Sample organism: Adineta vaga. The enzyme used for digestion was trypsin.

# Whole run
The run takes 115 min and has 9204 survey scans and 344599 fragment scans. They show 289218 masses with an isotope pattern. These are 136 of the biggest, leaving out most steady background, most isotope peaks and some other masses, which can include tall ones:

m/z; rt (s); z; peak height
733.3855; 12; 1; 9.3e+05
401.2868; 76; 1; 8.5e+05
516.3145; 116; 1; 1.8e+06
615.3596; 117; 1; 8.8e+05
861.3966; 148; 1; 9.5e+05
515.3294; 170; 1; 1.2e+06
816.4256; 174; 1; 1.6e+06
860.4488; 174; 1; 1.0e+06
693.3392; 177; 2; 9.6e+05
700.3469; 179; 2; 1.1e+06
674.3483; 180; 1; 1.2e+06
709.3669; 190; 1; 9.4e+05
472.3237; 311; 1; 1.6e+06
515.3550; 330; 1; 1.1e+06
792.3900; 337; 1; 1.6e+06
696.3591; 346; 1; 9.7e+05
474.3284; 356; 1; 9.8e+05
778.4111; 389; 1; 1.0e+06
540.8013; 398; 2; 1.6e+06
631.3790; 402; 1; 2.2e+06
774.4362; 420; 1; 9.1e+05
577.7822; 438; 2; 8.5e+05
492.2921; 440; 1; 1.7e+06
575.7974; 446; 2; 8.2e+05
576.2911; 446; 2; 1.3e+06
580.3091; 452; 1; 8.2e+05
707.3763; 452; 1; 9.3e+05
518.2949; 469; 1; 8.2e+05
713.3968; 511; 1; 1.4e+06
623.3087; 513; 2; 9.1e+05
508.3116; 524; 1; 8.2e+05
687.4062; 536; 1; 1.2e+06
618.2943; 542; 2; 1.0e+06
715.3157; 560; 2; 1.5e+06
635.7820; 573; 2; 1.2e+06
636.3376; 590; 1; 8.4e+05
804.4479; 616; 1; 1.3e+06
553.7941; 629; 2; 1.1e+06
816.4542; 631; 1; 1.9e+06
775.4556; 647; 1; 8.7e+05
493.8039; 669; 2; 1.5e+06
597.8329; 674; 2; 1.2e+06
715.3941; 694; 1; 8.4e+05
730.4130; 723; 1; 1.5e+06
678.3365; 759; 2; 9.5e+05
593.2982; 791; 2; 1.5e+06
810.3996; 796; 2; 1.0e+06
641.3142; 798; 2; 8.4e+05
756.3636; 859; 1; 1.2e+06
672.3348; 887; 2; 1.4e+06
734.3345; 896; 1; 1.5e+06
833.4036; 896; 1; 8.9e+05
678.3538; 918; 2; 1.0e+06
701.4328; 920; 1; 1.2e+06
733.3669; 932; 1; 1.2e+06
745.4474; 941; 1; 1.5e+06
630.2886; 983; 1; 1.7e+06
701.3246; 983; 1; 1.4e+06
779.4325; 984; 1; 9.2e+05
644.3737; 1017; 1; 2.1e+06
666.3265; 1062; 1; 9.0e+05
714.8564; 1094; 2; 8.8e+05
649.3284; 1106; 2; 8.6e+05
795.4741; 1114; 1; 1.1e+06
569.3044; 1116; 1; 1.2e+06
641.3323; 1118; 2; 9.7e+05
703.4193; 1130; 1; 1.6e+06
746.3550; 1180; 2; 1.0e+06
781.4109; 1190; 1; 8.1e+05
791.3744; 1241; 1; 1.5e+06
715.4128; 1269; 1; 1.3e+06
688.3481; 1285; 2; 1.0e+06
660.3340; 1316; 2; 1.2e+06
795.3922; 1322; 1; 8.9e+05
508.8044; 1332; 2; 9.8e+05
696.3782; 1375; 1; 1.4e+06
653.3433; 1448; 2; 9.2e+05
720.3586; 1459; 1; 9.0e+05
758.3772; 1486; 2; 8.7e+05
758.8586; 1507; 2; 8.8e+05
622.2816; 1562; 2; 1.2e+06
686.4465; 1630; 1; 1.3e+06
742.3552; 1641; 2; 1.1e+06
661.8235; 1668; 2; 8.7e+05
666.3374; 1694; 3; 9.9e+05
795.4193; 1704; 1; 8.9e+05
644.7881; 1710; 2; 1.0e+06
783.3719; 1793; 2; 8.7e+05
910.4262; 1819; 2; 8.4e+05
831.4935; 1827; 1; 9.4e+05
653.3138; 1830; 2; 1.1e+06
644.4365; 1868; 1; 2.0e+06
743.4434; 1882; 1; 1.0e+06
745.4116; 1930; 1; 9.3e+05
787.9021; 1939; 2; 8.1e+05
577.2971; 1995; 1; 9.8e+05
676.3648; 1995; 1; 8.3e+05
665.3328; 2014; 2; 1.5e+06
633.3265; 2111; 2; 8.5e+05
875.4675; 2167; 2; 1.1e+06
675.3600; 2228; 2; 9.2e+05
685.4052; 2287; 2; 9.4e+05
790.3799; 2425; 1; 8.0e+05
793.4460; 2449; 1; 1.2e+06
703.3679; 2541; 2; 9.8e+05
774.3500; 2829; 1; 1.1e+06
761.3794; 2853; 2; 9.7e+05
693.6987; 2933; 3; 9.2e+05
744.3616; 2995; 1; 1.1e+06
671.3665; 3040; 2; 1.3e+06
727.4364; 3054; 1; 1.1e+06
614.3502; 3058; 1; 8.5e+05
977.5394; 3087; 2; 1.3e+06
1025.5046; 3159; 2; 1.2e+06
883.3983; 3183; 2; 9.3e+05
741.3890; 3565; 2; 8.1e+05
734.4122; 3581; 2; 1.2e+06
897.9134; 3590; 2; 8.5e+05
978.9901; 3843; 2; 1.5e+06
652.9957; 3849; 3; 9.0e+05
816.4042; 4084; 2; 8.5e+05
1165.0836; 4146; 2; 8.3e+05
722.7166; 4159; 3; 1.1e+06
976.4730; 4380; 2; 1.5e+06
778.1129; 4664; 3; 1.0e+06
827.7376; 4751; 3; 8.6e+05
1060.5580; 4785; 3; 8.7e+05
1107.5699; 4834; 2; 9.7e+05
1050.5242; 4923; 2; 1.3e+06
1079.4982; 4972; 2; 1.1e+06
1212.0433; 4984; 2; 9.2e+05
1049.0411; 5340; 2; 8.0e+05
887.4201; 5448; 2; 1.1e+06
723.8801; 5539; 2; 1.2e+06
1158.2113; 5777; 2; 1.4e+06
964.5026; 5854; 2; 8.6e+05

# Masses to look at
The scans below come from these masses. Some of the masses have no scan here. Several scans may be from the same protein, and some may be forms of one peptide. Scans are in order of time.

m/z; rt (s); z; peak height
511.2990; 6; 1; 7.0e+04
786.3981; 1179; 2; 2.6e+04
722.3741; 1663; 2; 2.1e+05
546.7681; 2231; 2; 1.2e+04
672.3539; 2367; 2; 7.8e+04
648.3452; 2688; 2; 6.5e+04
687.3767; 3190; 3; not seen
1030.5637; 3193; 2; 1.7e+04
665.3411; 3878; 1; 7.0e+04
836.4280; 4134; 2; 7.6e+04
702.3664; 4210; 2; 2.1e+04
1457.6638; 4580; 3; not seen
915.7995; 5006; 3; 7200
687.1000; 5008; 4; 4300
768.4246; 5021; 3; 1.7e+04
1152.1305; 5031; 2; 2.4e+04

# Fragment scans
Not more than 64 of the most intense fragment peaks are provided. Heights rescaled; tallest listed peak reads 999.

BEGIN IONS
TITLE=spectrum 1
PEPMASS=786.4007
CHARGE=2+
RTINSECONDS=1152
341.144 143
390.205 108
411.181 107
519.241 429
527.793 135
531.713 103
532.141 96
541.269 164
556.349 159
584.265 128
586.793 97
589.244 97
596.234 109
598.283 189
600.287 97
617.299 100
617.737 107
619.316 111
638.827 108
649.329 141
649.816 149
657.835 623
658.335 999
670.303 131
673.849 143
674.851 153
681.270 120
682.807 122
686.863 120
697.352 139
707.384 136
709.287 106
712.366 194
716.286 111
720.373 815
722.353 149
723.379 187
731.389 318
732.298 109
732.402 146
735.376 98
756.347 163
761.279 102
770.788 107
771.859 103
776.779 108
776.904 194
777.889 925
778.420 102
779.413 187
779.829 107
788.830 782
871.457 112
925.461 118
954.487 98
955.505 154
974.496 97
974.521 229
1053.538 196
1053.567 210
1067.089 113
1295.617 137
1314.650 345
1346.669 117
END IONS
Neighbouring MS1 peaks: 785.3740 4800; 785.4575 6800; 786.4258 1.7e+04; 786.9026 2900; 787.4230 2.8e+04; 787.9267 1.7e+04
What it could be: no confident match

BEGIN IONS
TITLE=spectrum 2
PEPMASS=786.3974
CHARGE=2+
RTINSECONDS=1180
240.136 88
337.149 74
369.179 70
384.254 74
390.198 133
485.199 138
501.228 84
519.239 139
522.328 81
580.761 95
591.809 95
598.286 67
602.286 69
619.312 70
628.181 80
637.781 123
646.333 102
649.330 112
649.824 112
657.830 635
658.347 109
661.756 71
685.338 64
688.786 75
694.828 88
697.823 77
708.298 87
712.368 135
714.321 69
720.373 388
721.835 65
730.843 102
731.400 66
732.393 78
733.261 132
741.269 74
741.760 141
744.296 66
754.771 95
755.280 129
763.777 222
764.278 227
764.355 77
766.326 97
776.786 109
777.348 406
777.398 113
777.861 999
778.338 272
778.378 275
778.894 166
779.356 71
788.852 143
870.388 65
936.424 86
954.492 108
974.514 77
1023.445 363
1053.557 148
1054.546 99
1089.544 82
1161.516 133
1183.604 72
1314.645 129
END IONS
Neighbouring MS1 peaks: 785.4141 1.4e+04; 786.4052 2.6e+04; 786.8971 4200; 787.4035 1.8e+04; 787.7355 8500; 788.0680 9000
What it could be: not identified

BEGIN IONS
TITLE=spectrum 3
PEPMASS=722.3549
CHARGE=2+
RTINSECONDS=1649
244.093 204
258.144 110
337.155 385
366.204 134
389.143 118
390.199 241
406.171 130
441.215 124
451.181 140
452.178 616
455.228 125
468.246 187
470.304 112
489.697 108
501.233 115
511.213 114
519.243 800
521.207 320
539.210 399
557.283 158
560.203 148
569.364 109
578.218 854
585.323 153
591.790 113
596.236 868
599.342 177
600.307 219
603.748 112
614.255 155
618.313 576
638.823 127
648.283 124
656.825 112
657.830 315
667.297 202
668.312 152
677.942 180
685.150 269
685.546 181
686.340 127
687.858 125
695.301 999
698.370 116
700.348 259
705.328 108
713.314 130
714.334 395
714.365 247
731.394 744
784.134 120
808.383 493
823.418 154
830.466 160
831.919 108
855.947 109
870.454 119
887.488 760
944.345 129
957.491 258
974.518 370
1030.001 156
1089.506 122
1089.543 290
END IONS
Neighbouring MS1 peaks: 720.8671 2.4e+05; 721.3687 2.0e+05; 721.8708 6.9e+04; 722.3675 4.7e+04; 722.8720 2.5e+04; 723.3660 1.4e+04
What it could be: unidentified

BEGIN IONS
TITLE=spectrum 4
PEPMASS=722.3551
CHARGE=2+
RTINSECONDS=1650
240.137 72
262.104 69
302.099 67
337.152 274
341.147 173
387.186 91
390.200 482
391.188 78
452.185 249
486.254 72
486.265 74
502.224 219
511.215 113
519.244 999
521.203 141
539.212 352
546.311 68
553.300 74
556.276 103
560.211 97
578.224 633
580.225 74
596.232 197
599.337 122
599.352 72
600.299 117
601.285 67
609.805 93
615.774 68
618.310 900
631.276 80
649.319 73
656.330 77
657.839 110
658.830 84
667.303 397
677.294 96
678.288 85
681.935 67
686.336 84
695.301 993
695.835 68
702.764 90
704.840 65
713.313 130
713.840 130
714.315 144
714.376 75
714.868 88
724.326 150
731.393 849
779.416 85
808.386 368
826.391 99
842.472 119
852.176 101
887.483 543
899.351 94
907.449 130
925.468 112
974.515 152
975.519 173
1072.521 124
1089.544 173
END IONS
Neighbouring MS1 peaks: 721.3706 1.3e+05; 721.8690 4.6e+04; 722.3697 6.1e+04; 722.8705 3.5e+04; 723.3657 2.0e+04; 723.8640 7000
What it could be: unidentified

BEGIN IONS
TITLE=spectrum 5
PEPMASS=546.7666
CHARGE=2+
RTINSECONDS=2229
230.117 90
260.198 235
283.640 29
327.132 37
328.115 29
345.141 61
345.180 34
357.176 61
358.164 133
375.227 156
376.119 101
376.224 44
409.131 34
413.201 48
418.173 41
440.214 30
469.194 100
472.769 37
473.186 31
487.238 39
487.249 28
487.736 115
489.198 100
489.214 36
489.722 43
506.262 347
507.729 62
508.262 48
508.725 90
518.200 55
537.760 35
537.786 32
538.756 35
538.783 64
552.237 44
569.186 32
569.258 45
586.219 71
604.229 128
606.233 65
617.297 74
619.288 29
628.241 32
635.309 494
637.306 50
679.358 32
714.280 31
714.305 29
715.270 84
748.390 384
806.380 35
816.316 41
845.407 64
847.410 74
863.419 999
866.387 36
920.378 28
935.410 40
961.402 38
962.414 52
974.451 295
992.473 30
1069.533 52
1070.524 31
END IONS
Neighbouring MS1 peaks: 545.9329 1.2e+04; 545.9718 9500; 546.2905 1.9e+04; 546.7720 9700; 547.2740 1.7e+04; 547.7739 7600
What it could be:
  TQDLEMDLK (0.99)
Protein: Prefoldin subunit 2 (EDS130_LOCUS19391, A0A814N751, Adineta ricciae)
Identified fragments: y2+ (260.198); y3+ (375.227); y4+ (506.262); y5+ (635.309); y6+ (748.390); y7+ (863.419); b2+ (230.117); b3+ (345.141); y5-H2O+ (617.297); y7-H2O+ (845.407); y8-NH3+ (974.451); y8-H2O++ (487.238); y8-NH3++ (487.736); b3-H2O+ (327.132); b3-NH3+ (328.115); b4-H2O+ (440.214); b5-H2O+ (569.258); b7-NH3+ (816.316); parent-H2O++ (537.760); QDL internal (357.176); DLE internal (358.164); EMD internal (376.119)

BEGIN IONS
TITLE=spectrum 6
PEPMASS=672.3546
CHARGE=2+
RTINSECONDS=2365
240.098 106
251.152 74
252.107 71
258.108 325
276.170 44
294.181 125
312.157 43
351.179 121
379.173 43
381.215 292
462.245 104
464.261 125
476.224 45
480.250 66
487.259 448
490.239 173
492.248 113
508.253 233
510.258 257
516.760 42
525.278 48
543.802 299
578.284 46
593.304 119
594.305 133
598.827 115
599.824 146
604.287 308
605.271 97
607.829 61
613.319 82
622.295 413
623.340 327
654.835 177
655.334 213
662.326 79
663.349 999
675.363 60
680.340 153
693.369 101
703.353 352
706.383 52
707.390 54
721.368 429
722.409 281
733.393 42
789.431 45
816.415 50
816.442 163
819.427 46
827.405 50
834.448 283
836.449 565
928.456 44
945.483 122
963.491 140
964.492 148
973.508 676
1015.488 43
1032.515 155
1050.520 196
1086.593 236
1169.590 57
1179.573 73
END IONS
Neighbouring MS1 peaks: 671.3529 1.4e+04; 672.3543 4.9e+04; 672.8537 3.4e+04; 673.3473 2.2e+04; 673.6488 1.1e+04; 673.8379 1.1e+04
What it could be:
  EQIHNVIESFK (0.99)
Protein: Prefoldin subunit 2 (EDS130_LOCUS19391, A0A814N751, Adineta ricciae)
Identified fragments: y2+ (294.181); y3+ (381.215); y4+ (510.258); y5+ (623.340); y6+ (722.409); y7+ (836.449); y8+ (973.508); y8++ (487.259); y9+ (1086.593); y9++ (543.802); y10++ (607.829); b2+ (258.108); b4+ (508.253); b5+ (622.295); b6+ (721.368); b7+ (834.448); b8+ (963.491); b9+ (1050.520); y2-H2O+ (276.170); y4-H2O+ (492.248); y7-NH3+ (819.427); y10-H2O++ (598.827); b2-H2O+ (240.098); b4-H2O+ (490.239); b5-H2O+ (604.287); b5-NH3+ (605.271); b6-H2O+ (703.353); b7-H2O+ (816.442); b8-H2O+ (945.483); b9-H2O+ (1032.515); b9-H2O++ (516.760); b10-H2O+ (1179.573); a6+ (693.369); parent-H2O++ (663.349); IH internal (251.152); HN internal (252.107); HNV internal (351.179); IHNV internal (464.261); b8+ isotope (964.492)

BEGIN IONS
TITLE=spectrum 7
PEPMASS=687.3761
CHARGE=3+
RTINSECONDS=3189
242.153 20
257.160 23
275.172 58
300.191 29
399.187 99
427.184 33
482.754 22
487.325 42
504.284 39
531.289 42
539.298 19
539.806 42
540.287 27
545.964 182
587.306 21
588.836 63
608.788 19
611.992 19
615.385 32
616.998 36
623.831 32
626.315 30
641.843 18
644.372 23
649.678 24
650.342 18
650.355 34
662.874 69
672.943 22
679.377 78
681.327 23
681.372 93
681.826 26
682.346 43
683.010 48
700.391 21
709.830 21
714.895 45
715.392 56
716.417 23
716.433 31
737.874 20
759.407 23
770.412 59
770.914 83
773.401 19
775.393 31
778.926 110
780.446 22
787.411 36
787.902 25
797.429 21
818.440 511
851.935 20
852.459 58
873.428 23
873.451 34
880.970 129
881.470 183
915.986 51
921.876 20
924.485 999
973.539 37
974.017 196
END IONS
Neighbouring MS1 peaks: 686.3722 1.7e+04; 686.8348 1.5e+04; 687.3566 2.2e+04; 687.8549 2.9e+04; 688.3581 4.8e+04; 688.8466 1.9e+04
What it could be:
  IVSGFQALRDEQTQLVQK (0.99)
Protein: Prefoldin subunit 2 (EDS130_LOCUS19391, A0A814N751, Adineta ricciae)
Identified fragments: y2+ (275.172); y4+ (487.325); y5+ (615.385); y6+ (716.433); y8+ (973.539); y11++ (679.377); y12++ (714.895); y13++ (778.926); y14++ (852.459); y15++ (880.970); y16++ (924.485); y17++ (974.017); b3+ (300.191); b5+ (504.284); b14++ (787.411); y2-H2O+ (257.160); y13-NH3++ (770.412); parent-H2O+++ (681.372); QL internal (242.153); y12++ isotope (715.392); y13-NH3++ isotope (770.914); y15++ isotope (881.470)

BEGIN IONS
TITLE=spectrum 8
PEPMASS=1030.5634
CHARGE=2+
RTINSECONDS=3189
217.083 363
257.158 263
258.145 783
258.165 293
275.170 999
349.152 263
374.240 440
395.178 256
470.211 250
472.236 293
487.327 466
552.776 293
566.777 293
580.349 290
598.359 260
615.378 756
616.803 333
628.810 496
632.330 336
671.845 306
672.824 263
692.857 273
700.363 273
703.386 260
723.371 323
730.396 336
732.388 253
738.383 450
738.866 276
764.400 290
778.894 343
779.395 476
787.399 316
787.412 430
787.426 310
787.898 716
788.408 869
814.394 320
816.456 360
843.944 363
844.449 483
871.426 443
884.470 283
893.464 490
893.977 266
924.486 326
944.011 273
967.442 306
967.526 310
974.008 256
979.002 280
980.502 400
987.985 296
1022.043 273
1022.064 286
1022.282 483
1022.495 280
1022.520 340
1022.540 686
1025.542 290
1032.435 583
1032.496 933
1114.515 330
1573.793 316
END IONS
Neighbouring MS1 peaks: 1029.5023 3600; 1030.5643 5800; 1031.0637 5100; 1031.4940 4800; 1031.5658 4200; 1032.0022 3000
Same neutral mass as scan 7, at another charge and at about the same time. Shared peaks include scan 7's b14++, y2+, y4+, y5+, y16++ and y17++.
What it could be:
  IVSGFQALRDEQTQLVQK (0.99)
Protein: Prefoldin subunit 2 (EDS130_LOCUS19391, A0A814N751, Adineta ricciae)
Identified fragments: y2+ (275.170); y3+ (374.240); y4+ (487.327); y5+ (615.378); y16++ (924.486); y17++ (974.008); b6+ (632.330); b7+ (703.386); b8+ (816.456); b13++ (723.371); b14+ (1573.793); b14++ (787.399); b15++ (843.944); b16++ (893.464); y2-H2O+ (257.158); y2-NH3+ (258.145); y5-NH3+ (598.359); b14-NH3++ (778.894); b16-H2O++ (884.470); parent-NH3++ (1022.043); b14-NH3++ isotope (779.395); b15++ isotope (844.449)

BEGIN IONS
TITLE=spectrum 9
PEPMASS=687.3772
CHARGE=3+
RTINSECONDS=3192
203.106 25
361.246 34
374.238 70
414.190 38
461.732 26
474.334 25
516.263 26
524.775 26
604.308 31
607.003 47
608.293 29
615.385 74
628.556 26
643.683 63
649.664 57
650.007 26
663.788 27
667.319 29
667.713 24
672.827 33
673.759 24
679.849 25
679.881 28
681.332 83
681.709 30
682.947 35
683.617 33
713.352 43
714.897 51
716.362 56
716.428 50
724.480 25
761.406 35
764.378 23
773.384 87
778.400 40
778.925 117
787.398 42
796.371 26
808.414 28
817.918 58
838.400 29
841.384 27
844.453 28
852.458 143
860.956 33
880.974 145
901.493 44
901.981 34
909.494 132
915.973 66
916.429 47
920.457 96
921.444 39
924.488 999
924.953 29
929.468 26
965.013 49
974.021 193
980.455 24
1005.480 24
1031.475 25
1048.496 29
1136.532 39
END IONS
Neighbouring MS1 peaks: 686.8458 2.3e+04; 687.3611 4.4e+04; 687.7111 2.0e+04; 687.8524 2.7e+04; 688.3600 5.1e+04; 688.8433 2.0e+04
The same neutral mass as scan 8, at another charge and at about the same time. Recurring here: that scan's b14++, y3+, y5+, y16++ and y17++.
What it could be:
  IVSGFQALRDEQTQLVQK (0.99)
Protein: Prefoldin subunit 2 (EDS130_LOCUS19391, A0A814N751, Adineta ricciae)
Identified fragments: y3+ (374.238); y5+ (615.385); y6+ (716.428); y12++ (714.897); y13++ (778.925); y14++ (852.458); y15++ (880.974); y16++ (924.488); y17++ (974.021); b14++ (787.398); y16-NH3++ (915.973); y17-H2O++ (965.013); b14-H2O++ (778.400); parent-NH3+++ (681.709)

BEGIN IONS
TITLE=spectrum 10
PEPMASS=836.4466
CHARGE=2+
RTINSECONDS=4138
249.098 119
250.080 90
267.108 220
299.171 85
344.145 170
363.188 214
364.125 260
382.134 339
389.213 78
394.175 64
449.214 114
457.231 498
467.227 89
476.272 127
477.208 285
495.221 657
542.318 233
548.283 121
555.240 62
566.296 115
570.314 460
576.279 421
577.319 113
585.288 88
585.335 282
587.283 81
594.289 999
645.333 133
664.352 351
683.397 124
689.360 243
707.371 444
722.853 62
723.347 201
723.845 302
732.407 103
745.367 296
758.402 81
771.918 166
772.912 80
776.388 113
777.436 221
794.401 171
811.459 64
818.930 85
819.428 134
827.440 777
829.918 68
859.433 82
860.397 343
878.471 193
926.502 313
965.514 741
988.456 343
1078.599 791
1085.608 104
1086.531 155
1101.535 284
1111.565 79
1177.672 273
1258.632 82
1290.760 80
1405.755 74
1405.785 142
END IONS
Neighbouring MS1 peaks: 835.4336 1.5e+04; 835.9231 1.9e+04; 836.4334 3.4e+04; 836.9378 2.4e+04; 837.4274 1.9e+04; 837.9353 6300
What it could be:
  EHDLVLSTLSTITDK (0.99)
Protein: Prefoldin subunit 2 (EDS130_LOCUS19391, A0A814N751, Adineta ricciae)
Identified fragments: y3+ (363.188); y4+ (476.272); y5+ (577.319); y6+ (664.352); y7+ (777.436); y9+ (965.514); y10+ (1078.599); y11+ (1177.672); y12+ (1290.760); y13+ (1405.785); y14++ (771.918); b2+ (267.108); b3+ (382.134); b4+ (495.221); b5+ (594.289); b6+ (707.371); b7+ (794.401); b10++ (548.283); b2-H2O+ (249.098); b3-H2O+ (364.125); b4-H2O+ (477.208); b5-H2O+ (576.279); b6-H2O+ (689.360); b7-H2O+ (776.388); a4+ (467.227); a5+ (566.296); parent-H2O++ (827.440)
Probably co-isolated: LIDDIIQDC(cam)PVDVR (2+, m/z 835.93): y3+ (389.213); b4+ (457.231); b5+ (570.314); y5+ (585.335); b6+ (683.397); y6+ (745.367); b7+ (811.459); y7+ (860.397); y8+ (988.456); y9+ (1101.535)

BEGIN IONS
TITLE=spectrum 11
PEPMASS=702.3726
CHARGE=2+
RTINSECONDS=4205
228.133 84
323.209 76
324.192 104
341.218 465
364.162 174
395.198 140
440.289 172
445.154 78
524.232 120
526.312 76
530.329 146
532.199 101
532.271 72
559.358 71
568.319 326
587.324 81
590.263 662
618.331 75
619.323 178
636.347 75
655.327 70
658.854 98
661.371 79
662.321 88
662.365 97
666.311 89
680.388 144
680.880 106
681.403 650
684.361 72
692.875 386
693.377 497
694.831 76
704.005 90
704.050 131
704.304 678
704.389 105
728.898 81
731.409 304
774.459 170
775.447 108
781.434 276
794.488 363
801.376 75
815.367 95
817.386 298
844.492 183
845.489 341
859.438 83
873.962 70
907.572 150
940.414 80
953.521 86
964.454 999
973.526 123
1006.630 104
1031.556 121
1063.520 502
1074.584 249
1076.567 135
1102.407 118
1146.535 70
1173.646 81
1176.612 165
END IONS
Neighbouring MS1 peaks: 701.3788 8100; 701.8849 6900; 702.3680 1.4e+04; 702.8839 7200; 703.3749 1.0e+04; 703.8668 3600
What it could be:
  NLLVFINPEC(cam)GK (0.99)
Protein: DAGKc domain-containing protein (EDS130_LOCUS30575, A0A815ADF2, Adineta ricciae)
Identified fragments: y3+ (364.162); y5+ (590.263); y6+ (704.304); y7+ (817.386); y8+ (964.454); y9+ (1063.520); y9++ (532.271); y10+ (1176.612); b2+ (228.133); b3+ (341.218); b4+ (440.289); y11-H2O++ (636.347); b3-H2O+ (323.209); b3-NH3+ (324.192); parent-H2O++ (693.377)

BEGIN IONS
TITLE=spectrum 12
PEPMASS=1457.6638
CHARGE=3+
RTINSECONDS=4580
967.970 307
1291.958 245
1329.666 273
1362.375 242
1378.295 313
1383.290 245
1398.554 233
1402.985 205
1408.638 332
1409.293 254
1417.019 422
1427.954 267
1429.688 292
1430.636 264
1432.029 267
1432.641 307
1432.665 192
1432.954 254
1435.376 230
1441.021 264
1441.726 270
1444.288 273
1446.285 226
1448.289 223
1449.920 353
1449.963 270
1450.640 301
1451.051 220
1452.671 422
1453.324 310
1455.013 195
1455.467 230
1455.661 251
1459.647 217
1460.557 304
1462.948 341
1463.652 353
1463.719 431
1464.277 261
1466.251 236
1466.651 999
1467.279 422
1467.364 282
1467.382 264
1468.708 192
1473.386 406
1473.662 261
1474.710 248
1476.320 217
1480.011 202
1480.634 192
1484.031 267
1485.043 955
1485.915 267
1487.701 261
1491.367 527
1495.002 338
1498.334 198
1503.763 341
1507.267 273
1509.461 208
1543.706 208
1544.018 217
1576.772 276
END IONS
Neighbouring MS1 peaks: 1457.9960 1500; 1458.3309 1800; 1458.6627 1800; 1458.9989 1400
What it could be: not identified

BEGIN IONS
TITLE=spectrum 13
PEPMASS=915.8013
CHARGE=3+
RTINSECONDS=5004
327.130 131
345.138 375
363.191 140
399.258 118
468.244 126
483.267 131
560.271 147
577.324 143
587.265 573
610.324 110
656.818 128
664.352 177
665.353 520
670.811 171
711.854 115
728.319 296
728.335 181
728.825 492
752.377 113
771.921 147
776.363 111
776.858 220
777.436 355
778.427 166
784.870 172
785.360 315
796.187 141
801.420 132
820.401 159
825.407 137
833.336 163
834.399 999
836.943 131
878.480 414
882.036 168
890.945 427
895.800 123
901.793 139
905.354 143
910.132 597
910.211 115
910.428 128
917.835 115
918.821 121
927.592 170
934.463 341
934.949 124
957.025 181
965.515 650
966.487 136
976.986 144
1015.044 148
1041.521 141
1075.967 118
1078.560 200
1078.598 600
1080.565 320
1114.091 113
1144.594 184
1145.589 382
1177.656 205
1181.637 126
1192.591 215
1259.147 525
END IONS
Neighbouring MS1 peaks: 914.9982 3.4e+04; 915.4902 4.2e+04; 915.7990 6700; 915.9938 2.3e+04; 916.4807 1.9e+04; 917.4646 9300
Relative to scan 10, this peptide measures about 1073.50 Da heavier. Shared peaks include that scan's y3+, y5+, y6+, y7+, y9+, y10+, y11+ and y14++.
What it could be:
  TQDLEMDLKEHDLVLSTLSTITDK (0.99)
Protein: Prefoldin subunit 2 (EDS130_LOCUS19391, A0A814N751, Adineta ricciae)
Identified fragments: y3+ (363.191); y5+ (577.324); y6+ (664.352); y7+ (777.436); y8+ (878.480); y9+ (965.515); y9++ (483.267); y10+ (1078.598); y11+ (1177.656); y14++ (771.921); y17++ (957.025); y20++ (1144.594); b3+ (345.138); b5+ (587.265); b7+ (833.336); b11++ (670.811); b12++ (728.319); b13++ (784.870); b14++ (834.399); b15++ (890.945); b16++ (934.463); b18++ (1041.521); b3-H2O+ (327.130); b13-NH3++ (776.363); b14-H2O++ (825.407); parent-NH3+++ (910.132); b12++ isotope (728.825)

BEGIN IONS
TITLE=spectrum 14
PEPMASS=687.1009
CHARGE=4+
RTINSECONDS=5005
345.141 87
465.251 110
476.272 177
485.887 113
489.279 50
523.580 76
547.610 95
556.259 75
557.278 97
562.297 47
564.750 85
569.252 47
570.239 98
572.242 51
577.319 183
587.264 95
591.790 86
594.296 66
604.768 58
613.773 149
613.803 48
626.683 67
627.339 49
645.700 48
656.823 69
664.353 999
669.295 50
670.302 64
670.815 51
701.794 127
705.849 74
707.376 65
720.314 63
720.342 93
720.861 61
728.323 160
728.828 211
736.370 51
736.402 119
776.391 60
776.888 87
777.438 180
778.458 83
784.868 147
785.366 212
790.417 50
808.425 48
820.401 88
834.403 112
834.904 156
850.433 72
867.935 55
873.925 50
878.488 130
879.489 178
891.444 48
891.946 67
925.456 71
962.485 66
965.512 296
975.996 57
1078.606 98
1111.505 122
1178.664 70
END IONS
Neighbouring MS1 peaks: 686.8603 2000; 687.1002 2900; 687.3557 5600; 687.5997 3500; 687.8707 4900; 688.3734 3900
The same neutral mass as scan 13, at another charge and at about the same time. Shared peaks include scan 13's b13++, b14++, y5+, y6+, y7+, y8+, y9+ and y10+.
What it could be:
  TQDLEMDLKEHDLVLSTLSTITDK (0.99)
Protein: Prefoldin subunit 2 (EDS130_LOCUS19391, A0A814N751, Adineta ricciae)
Identified fragments: y4+ (476.272); y5+ (577.319); y6+ (664.353); y7+ (777.438); y8+ (878.488); y9+ (965.512); y10+ (1078.606); b3+ (345.141); b5+ (587.264); b11++ (670.815); b12++ (728.323); b12+++ (485.887); b13++ (784.868); b13+++ (523.580); b14++ (834.403); b15+++ (594.296); b5-H2O+ (569.252); b5-NH3+ (570.239); b16-H2O++ (925.456); b12++ isotope (728.828); b13++ isotope (785.366); b14++ isotope (834.904)

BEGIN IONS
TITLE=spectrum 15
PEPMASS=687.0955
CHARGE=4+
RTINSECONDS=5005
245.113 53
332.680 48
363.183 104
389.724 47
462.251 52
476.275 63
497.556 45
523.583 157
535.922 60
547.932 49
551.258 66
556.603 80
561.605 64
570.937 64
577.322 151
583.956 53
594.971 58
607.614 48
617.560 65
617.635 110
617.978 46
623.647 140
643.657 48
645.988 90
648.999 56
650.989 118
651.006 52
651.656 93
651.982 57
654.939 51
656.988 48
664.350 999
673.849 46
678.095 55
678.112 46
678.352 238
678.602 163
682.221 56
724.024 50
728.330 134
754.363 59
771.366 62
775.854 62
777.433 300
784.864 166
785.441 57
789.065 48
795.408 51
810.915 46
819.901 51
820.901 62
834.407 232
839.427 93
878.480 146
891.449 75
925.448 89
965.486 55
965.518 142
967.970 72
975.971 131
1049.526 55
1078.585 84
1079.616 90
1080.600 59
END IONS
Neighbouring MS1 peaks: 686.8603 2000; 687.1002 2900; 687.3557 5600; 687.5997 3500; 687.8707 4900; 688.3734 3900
Same precursor as scan 14 and at about the same time. Shared peaks include that scan's b14++, y4+, y5+, y6+, y7+, y8+, y9+ and y10+.
What it could be:
  TQDLEMDLKEHDLVLSTLSTITDK (0.90)
Protein: Prefoldin subunit 2 (EDS130_LOCUS19391, A0A814N751, Adineta ricciae)
Identified fragments: y3+ (363.183); y4+ (476.275); y5+ (577.322); y6+ (664.350); y6++ (332.680); y7+ (777.433); y8+ (878.480); y9+ (965.518); y10+ (1078.585); y22+++ (839.427); b12++ (728.330); b13++ (784.864); b13+++ (523.583); b14++ (834.407); b14+++ (556.603); b17+++ (656.988); y2-NH3+ (245.113); b13-H2O++ (775.854); b16-H2O++ (925.448); b17-H2O++ (975.971)

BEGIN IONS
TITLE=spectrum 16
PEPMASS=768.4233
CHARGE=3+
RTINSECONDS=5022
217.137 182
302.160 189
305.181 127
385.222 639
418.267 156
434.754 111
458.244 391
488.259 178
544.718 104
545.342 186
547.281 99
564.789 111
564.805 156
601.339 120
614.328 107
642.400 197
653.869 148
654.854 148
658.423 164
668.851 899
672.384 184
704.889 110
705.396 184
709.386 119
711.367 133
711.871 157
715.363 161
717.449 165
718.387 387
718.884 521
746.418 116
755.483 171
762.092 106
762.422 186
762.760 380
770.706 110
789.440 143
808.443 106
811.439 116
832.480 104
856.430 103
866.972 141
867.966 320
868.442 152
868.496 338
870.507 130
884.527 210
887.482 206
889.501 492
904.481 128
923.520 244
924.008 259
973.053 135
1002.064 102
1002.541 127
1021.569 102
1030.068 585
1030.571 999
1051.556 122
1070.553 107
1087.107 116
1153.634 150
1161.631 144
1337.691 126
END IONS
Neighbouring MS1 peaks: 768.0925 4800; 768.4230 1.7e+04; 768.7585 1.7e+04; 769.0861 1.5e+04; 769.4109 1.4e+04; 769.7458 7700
What it could be:
  MIGGVLIEHTVGEVVPALQANR (0.99)
Protein: Prefoldin subunit 2 (EDS130_LOCUS19391, A0A814N751, Adineta ricciae)
Identified fragments: y4+ (488.259); y5+ (601.339); y6+ (672.384); y7++ (385.222); y8+ (868.496); y8++ (434.754); y11+ (1153.634); y16++ (866.972); y17++ (923.520); y18++ (973.053); y20++ (1030.068); b5+ (458.244); b10+ (1051.556); b13++ (668.851); b14++ (718.387); y20-NH3++ (1021.569); b14-H2O++ (709.386); a2+ (217.137); parent-H2O+++ (762.422); parent-NH3+++ (762.760); b14++ isotope (718.884); y20++ isotope (1030.571)

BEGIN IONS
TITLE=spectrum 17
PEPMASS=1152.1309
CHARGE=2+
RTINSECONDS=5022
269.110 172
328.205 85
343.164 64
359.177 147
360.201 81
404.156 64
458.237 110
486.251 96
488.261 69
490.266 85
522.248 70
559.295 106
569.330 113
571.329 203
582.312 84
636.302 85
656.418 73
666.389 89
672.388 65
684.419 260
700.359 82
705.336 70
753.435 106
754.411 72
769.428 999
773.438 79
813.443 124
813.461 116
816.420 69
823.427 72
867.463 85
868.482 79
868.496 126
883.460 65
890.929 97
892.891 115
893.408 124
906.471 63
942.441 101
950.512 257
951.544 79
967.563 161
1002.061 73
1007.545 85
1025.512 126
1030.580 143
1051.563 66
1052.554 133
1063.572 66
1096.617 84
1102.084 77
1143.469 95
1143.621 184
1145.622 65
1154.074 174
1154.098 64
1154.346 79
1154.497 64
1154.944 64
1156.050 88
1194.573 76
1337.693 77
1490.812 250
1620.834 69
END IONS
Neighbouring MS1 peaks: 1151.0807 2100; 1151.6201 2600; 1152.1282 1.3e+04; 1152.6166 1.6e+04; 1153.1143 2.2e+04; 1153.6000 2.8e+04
Same neutral mass as scan 16, at another charge and at about the same time. The peaks in common include that scan's b5+, b10+, y4+, y6+ and y8+.
What it could be:
  MIGGVLIEHTVGEVVPALQANR (0.99)
Protein: Prefoldin subunit 2 (EDS130_LOCUS19391, A0A814N751, Adineta ricciae)
Identified fragments: y3+ (360.201); y4+ (488.261); y6+ (672.388); y7+ (769.428); y8+ (868.496); y9+ (967.563); y10+ (1096.617); y14+ (1490.812); b4+ (359.177); b5+ (458.237); b6+ (571.329); b7+ (684.419); b8+ (813.461); b9+ (950.512); b10+ (1051.563); b7-H2O+ (666.389); a7+ (656.418); parent-NH3++ (1143.621)

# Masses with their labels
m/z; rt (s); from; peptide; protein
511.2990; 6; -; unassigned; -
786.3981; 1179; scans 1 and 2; unassigned; -
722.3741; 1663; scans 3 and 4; unassigned; -
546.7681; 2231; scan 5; TQDLEMDLK; Prefoldin subunit 2 (A0A814N751)
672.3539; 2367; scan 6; EQIHNVIESFK; Prefoldin subunit 2 (A0A814N751)
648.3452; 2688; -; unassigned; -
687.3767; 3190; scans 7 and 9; IVSGFQALRDEQTQLVQK; Prefoldin subunit 2 (A0A814N751)
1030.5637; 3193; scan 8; IVSGFQALRDEQTQLVQK; Prefoldin subunit 2 (A0A814N751)
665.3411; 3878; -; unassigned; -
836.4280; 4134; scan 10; EHDLVLSTLSTITDK; Prefoldin subunit 2 (A0A814N751)
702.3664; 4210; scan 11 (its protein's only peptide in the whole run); NLLVFINPEC(cam)GK; DAGKc domain-containing protein (A0A815ADF2) (rests on one peptide)
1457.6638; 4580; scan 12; unassigned; -
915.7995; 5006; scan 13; TQDLEMDLKEHDLVLSTLSTITDK; Prefoldin subunit 2 (A0A814N751)
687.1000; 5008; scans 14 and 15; TQDLEMDLKEHDLVLSTLSTITDK; Prefoldin subunit 2 (A0A814N751)
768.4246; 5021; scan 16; MIGGVLIEHTVGEVVPALQANR; Prefoldin subunit 2 (A0A814N751)
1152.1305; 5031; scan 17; MIGGVLIEHTVGEVVPALQANR; Prefoldin subunit 2 (A0A814N751)

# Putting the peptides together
- Scans 5, 6, 7, 8, 9, 10, 13, 14, 15, 16 and 17: 6 peptides of Prefoldin subunit 2 (EDS130_LOCUS19391, A0A814N751, Adineta ricciae). These scans cover residues 23-64 and 71-103 of its 163 residues.